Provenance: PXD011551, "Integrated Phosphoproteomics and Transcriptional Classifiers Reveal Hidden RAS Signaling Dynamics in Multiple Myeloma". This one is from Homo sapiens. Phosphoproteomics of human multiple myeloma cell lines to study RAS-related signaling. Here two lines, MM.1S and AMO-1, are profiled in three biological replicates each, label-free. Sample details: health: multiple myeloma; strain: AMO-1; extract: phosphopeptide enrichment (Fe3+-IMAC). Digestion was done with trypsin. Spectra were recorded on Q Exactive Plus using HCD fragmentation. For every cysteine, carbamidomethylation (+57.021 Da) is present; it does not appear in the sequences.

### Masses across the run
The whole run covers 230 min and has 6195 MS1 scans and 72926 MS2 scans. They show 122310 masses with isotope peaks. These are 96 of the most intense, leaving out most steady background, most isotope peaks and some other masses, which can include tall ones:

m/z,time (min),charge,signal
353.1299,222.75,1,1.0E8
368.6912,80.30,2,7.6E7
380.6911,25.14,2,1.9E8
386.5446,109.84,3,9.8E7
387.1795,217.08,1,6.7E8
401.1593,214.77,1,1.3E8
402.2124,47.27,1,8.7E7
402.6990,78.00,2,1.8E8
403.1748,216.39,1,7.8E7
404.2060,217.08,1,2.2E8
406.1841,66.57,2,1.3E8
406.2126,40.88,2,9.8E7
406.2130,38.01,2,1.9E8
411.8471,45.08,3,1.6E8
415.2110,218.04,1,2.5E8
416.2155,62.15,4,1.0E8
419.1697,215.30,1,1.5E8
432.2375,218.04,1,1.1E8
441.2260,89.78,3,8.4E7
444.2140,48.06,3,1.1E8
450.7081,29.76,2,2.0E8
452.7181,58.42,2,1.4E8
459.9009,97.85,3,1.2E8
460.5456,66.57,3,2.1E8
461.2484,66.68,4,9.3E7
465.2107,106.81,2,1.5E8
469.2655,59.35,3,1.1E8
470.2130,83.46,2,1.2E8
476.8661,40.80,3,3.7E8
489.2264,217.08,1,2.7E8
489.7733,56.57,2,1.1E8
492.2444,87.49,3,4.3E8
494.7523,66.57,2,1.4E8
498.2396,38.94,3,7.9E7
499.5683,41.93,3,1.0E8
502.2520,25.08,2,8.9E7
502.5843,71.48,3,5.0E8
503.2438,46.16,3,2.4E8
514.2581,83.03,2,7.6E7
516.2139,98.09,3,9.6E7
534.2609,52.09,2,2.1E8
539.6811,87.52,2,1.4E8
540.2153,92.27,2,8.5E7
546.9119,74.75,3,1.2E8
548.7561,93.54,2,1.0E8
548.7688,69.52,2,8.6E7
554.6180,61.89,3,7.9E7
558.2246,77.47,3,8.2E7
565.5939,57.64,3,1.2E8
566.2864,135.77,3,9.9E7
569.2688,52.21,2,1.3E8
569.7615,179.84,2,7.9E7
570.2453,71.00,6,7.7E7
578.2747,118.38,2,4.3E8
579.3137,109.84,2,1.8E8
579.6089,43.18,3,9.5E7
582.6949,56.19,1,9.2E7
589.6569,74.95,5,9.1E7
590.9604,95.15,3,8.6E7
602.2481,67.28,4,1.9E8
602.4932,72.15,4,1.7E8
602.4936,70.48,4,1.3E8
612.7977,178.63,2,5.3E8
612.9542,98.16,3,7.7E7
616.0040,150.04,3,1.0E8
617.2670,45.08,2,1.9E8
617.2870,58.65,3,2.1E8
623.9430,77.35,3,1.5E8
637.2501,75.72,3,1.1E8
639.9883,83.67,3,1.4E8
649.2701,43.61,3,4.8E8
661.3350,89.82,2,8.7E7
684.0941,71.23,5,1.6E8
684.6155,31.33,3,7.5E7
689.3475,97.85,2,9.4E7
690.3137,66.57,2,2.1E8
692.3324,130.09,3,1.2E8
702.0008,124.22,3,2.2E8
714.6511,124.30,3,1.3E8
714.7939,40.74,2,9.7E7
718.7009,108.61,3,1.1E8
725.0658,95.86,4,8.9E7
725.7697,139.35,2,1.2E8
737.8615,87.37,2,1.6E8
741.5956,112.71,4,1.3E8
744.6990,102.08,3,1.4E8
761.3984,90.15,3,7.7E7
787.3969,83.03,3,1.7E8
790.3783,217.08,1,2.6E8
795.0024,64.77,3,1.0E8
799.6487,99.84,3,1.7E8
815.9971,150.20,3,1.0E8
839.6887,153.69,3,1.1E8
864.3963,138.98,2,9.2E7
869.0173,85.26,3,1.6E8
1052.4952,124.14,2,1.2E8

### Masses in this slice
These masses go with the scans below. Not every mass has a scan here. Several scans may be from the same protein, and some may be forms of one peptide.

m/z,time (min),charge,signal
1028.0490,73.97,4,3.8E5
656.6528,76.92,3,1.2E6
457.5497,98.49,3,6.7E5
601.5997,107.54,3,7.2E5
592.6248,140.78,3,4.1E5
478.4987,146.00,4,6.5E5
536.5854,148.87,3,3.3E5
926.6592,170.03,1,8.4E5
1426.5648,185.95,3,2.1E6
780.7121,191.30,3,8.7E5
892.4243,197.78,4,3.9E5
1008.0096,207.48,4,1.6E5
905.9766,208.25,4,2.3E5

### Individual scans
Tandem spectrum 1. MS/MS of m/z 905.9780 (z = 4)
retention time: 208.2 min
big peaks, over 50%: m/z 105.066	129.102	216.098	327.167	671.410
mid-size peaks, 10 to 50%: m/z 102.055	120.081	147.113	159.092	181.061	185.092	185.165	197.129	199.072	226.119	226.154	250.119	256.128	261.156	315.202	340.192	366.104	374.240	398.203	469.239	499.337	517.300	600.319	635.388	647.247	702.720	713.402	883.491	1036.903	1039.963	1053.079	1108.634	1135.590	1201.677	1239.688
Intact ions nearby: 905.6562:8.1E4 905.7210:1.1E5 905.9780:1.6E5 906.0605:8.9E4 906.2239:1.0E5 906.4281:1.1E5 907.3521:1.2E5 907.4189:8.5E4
Match: SQPTS(ph)PTTPNKPVVPLEWALGVMPKPDPTVINK at M+2, probability 50% or SQPTSPTT(ph)PNKPVVPLEWALGVMPKPDPTVINK at M+2, probability 25% or SQPTSPT(ph)TPNKPVVPLEWALGVMPKPDPTVINK at M+2, probability 5%
These differ only in where the modification sits.
Marked peaks, taking the likeliest candidate: 102.055 is E immonium, 129.102 is y1-H2O, 147.113 is y1, 159.092 is W immonium, 199.072 is b2-NH3, 216.098 is b2, 261.156 is y2, 327.167 is QPT internal, 366.104 is PTS(ph) internal, 374.240 is y3, 635.388 is PNKPVV internal, 671.410 is y6, 883.491 is y8, 1053.079 is y19^2, 1108.634 is y10, 1239.688 is y11

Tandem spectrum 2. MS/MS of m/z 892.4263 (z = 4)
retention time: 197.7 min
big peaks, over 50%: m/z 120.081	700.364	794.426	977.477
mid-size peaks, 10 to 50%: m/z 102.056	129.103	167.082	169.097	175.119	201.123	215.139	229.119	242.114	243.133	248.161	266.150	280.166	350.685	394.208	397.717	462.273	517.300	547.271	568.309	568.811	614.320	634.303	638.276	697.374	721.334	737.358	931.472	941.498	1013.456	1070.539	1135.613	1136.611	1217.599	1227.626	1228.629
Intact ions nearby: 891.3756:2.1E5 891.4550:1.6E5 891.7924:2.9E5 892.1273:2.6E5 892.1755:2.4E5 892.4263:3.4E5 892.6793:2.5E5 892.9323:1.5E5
Match: APSLSSGHGSLPGS(ph)PSLPPAQDEVFEFPGVTAGHR at M+1, probability 30% or APSLSSGHGS(ph)LPGSPSLPPAQDEVFEFPGVTAGHR at M+1, probability 30% or APSLS(ph)SGHGSLPGSPSLPPAQDEVFEFPGVTAGHR at M+1, probability 10% or APS(ph)LSSGHGSLPGSPSLPPAQDEVFEFPGVTAGHR at M+1, probability 5%
These differ only in where the modification sits.
Marked peaks, taking the likeliest candidate: 102.056 is E immonium, 120.081 is F immonium, 169.097 is b2, 175.119 is y1, 266.150 is PPA internal, 394.208 is PPAQ internal, 397.717 is y8^2, 638.276 is PPAQDE internal, 697.374 is y7, 737.358 is b8, 794.426 is y8, 941.498 is y9, 977.477 is y18^2, 1070.539 is y10, 1217.599 is y11

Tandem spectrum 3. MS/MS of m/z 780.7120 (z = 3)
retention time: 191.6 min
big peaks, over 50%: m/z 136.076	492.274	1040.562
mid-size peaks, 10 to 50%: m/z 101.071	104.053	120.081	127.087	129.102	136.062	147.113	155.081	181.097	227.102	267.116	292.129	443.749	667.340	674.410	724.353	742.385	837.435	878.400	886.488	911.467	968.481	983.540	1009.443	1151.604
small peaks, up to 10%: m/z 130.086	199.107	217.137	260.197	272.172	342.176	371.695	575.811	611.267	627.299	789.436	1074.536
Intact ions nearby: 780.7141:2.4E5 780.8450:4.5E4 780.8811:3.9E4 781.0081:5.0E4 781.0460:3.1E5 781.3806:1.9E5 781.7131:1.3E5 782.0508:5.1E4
Match: GSKS(ph)PDLLMYQGPPDTAEIIK, probability 85% or GS(ph)KSPDLLMYQGPPDTAEIIK, probability 15%
These differ only in where the modification sits.
Marked peaks, taking the likeliest candidate: 101.071 is Q immonium, 104.053 is M immonium, 127.087 is GP-CO internal, 129.102 is y1-H2O, 130.086 is y1-NH3, 136.076 is Y immonium, 147.113 is y1, 155.081 is GP internal, 260.197 is y2, 292.129 is YQ internal, 342.176 is b4-H3PO4, 443.749 is y8^2, 492.274 is y9^2, 575.811 is y11-H2O^2, 611.267 is PPDTAE internal, 627.299 is PDTAEI internal, 667.340 is b7-H3PO4, 674.410 is y6, 789.436 is y7, 878.400 is b8, 886.488 is y8, 911.467 is b9-H3PO4, 983.540 is y9, 1009.443 is b9, 1040.562 is y10, 1074.536 is b10-H3PO4, 1151.604 is y11-NH3

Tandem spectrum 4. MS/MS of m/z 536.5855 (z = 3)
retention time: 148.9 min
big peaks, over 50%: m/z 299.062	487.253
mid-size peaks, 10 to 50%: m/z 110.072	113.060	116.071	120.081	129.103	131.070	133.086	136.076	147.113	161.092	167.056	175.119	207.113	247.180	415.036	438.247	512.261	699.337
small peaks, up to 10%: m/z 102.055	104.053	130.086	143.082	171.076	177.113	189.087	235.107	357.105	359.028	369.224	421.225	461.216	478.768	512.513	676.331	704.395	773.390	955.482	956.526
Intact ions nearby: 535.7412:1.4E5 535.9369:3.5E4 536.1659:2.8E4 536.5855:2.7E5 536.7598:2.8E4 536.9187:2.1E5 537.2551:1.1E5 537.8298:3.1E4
Match: LS(ph)GSDLGGHSSLLER, probability 50% or LSGS(ph)DLGGHSSLLER, probability 35%
These differ only in where the modification sits.
Marked peaks, taking the likeliest candidate: 102.055 is E immonium, 110.072 is H immonium, 175.119 is y1, 421.225 is y7^2, 704.395 is y6, 955.482 is y9

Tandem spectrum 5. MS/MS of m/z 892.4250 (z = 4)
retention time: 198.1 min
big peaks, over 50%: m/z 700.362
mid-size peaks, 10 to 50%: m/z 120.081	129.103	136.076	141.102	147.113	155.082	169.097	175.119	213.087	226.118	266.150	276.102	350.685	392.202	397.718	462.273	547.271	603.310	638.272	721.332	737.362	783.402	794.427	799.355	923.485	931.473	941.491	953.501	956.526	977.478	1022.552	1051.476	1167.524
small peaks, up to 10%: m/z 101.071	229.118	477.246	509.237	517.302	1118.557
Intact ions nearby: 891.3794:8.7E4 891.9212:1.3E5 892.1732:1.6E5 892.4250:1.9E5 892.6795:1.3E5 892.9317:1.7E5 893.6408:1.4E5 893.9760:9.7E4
Match: APSLSSGHGSLPGS(ph)PSLPPAQDEVFEFPGVTAGHR at M+1, probability 25% or APSLSSGHGS(ph)LPGSPSLPPAQDEVFEFPGVTAGHR at M+1, probability 15% or APSLS(ph)SGHGSLPGSPSLPPAQDEVFEFPGVTAGHR at M+1, probability 5% or APS(ph)LSSGHGSLPGSPSLPPAQDEVFEFPGVTAGHR at M+1, probability 5%
These differ only in where the modification sits.
Marked peaks, taking the likeliest candidate: 101.071 is Q immonium, 120.081 is F immonium, 141.102 is a2, 169.097 is b2, 175.119 is y1, 266.150 is PPA internal, 397.718 is y8^2, 509.237 is PPAQD internal, 737.362 is b8, 794.427 is y8, 923.485 is y9-H2O, 941.491 is y9, 977.478 is y18^2

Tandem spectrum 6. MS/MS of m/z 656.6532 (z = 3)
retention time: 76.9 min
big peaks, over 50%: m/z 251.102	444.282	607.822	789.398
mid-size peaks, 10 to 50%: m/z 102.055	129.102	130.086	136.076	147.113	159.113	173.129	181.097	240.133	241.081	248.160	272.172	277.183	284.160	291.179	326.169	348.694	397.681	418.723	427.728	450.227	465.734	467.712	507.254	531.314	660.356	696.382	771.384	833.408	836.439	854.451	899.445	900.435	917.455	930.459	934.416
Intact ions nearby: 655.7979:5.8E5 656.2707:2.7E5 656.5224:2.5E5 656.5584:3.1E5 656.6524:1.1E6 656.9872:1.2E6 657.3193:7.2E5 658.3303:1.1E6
Match: RKGS(ph)AVDASVQEESPVTK, probability 99%
Marked peaks: 102.055 is E immonium, 129.102 is y1-H2O, 130.086 is y1-NH3, 147.113 is y1, 248.160 is y2, 284.160 is SPV internal, 291.179 is b6-H3PO4^2, 348.694 is b7-H3PO4^2, 397.681 is b7^2, 427.728 is b9-H3PO4^2, 444.282 is y4, 450.227 is y8-H2O^2, 467.712 is b9-H2O^2, 531.314 is y5, 660.356 is y6, 696.382 is b7-H3PO4, 771.384 is y7-H2O, 789.398 is y7, 854.451 is b9-H3PO4, 899.445 is y8-H2O, 900.435 is y8-NH3, 917.455 is y8, 934.416 is b9-H2O

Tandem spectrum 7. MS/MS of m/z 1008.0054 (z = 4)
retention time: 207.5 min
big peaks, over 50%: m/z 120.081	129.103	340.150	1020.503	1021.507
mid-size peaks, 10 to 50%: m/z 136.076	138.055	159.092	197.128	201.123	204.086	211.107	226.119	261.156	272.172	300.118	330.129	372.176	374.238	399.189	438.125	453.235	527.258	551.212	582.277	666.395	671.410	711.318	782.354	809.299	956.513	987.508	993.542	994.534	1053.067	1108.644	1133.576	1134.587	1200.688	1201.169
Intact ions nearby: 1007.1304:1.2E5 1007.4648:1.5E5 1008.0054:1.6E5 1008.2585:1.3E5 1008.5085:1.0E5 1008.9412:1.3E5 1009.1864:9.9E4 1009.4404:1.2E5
Match: NSKS(ph)QPTS(ph)PTTPNKPVVPLEWALGVMPKPDPTVINK at M+1, probability 20% or NSKSQPTS(ph)PTT(ph)PNKPVVPLEWALGVMPKPDPTVINK at M+1, probability 10% or NS(ph)KSQPTS(ph)PTTPNKPVVPLEWALGVMPKPDPTVINK at M+1, probability 5% or NSKS(ph)QPTSPTT(ph)PNKPVVPLEWALGVMPKPDPTVINK at M+1, probability 5%
These differ only in where the modification sits.
Marked peaks, taking the likeliest candidate: 129.103 is y1-H2O, 159.092 is W immonium, 261.156 is y2, 374.238 is y3, 527.258 is b5-H3PO4, 671.410 is y6, 1053.067 is y19^2, 1108.644 is y10, 1200.688 is y22^2

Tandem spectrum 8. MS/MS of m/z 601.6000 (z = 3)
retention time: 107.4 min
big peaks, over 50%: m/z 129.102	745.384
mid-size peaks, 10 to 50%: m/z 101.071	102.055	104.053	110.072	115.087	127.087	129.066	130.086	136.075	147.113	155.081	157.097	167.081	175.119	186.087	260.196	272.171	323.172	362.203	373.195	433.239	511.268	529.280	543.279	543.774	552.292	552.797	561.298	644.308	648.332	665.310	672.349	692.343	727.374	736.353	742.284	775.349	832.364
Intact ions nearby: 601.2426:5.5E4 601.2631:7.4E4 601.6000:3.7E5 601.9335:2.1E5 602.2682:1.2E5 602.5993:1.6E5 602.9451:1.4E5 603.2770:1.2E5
Match: KSMS(ph)LDMGQPSQANTK, probability 60% or KS(ph)MSLDMGQPSQANTK, probability 40%
These differ only in where the modification sits.
Marked peaks, taking the likeliest candidate: 101.071 is Q immonium, 104.053 is M immonium, 129.102 is y1-H2O, 130.086 is y1-NH3, 147.113 is y1, 186.087 is GQ internal, 362.203 is y3, 373.195 is y7^2, 433.239 is y4, 529.280 is b5-H3PO4, 561.298 is y5, 644.308 is b6-H3PO4, 648.332 is y6, 727.374 is y7-H2O, 742.284 is b6, 745.384 is y7, 775.349 is b7-H3PO4, 832.364 is b8-H3PO4

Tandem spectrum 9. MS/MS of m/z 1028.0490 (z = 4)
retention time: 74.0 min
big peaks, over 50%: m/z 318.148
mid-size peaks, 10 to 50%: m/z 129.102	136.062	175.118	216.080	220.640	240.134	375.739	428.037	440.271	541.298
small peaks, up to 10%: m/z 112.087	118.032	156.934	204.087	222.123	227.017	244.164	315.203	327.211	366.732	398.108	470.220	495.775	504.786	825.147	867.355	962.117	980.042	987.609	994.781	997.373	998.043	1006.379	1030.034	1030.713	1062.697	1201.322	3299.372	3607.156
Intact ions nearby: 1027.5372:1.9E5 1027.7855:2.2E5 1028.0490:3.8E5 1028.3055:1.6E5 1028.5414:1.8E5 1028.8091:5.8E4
Match: no reliable match

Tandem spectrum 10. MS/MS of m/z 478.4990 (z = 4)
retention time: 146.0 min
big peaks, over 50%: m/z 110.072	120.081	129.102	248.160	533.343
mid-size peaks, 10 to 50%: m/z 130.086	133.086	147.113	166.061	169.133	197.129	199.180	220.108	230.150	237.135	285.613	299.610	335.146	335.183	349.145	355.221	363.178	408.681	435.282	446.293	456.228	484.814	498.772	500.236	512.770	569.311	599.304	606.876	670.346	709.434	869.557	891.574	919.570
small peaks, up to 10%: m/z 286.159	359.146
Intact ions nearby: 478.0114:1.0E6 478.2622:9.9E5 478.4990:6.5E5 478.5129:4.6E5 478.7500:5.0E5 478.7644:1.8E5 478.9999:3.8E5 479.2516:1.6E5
Match: LLGTRKS(ph)FDHLISDTK, probability 40% or LLGT(ph)RKSFDHLISDTK, probability 15%
These differ only in where the modification sits.
Marked peaks, taking the likeliest candidate: 110.072 is H immonium, 120.081 is F immonium, 129.102 is y1-H2O, 130.086 is y1-NH3, 147.113 is y1, 199.180 is a2, 230.150 is y2-H2O, 248.160 is y2, 456.228 is y8-NH3^2, 569.311 is b10-H3PO4^2

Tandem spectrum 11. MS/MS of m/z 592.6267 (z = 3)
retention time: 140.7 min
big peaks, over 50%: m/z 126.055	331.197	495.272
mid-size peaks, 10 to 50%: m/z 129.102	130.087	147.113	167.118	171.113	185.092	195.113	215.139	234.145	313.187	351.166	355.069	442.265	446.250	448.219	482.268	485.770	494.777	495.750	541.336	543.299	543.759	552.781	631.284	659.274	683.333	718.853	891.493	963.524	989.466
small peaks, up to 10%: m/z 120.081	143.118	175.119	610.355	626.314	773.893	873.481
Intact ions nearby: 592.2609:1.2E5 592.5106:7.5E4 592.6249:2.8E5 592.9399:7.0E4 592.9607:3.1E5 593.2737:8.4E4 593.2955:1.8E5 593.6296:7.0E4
Match: LGSS(ph)STSIPHLSSPPTK, probability 20% or LGSSS(ph)TSIPHLSSPPTK, probability 20% or LGS(ph)SSTSIPHLSSPPTK, probability 20% or LGSSSTS(ph)IPHLSSPPTK, probability 15%
These differ only in where the modification sits.
Marked peaks, taking the likeliest candidate: 129.102 is y1-H2O, 130.087 is y1-NH3, 143.118 is a2, 147.113 is y1, 171.113 is b2, 442.265 is y4, 482.268 is y9^2, 963.524 is y9

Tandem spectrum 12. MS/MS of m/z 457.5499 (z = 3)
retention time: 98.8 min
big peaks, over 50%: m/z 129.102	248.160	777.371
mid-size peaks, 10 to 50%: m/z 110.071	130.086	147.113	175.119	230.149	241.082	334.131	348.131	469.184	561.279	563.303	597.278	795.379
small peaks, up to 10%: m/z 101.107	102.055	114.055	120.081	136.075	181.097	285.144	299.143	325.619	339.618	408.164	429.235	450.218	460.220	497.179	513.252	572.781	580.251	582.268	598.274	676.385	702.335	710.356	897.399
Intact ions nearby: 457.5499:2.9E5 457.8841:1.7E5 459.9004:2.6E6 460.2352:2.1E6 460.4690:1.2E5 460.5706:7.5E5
Match: KS(ph)FDHLISDTK, probability 99%
Marked peaks: 101.107 is a1, 110.071 is H immonium, 120.081 is F immonium, 129.102 is y1-H2O, 130.086 is y1-NH3, 147.113 is y1, 230.149 is y2-H2O, 248.160 is y2, 299.143 is b5-H3PO4^2, 339.618 is b5-NH3^2, 348.131 is b5^2, 429.235 is LISD internal, 450.218 is y4, 460.220 is b4-H3PO4, 513.252 is b9-H3PO4^2, 563.303 is y5, 572.781 is y10-H3PO4^2, 597.278 is b5-H3PO4, 676.385 is y6, 710.356 is b6-H3PO4

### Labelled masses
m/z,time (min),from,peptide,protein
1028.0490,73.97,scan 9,not assigned,-
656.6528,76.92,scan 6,RKGS(ph)AVDASVQEESPVTK,PCNT
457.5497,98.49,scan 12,KS(ph)FDHLISDTK,NF1
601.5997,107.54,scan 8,KSMS(ph)LDMGQPSQANTK (site uncertain),NF1
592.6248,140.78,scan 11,LGSS(ph)STSIPHLSSPPTK (only a guess),"TRPM7, if the peptide is right"
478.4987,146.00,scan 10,LLGTRKS(ph)FDHLISDTK (only a guess),"NF1, if the peptide is right"
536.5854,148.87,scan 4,LS(ph)GSDLGGHSSLLER (site uncertain),PCNT
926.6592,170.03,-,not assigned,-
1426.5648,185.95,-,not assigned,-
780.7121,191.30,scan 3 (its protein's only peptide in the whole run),GSKS(ph)PDLLMYQGPPDTAEIIK (site uncertain),KGD4 (rests on one peptide)
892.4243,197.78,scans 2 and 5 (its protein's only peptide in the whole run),APSLSSGHGSLPGS(ph)PSLPPAQDEVFEFPGVTAGHR at M+1 (only a guess),"RASGRP3, if the peptide is right (rests on one peptide)"
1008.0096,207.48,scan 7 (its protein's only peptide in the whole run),NSKS(ph)QPTS(ph)PTTPNKPVVPLEWALGVMPKPDPTVINK at M+1 (only a guess),"RASGRP3, if the peptide is right (rests on one peptide)"
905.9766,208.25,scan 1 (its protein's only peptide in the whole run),SQPTS(ph)PTTPNKPVVPLEWALGVMPKPDPTVINK at M+2 (site uncertain),RASGRP3 (rests on one peptide)

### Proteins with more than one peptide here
- Scans 4 and 6: 2 peptides of Pericentrin (PCNT, O95613). These scans cover residues 41-58 and 2476-2490 of its 3336 residues.
- Scans 8 and 12: 2 peptides of Neurofibromin (NF1, P21359). These scans cover residues 2520-2535 and 2542-2552 of its 2839 residues. Scan 10 may belong here too.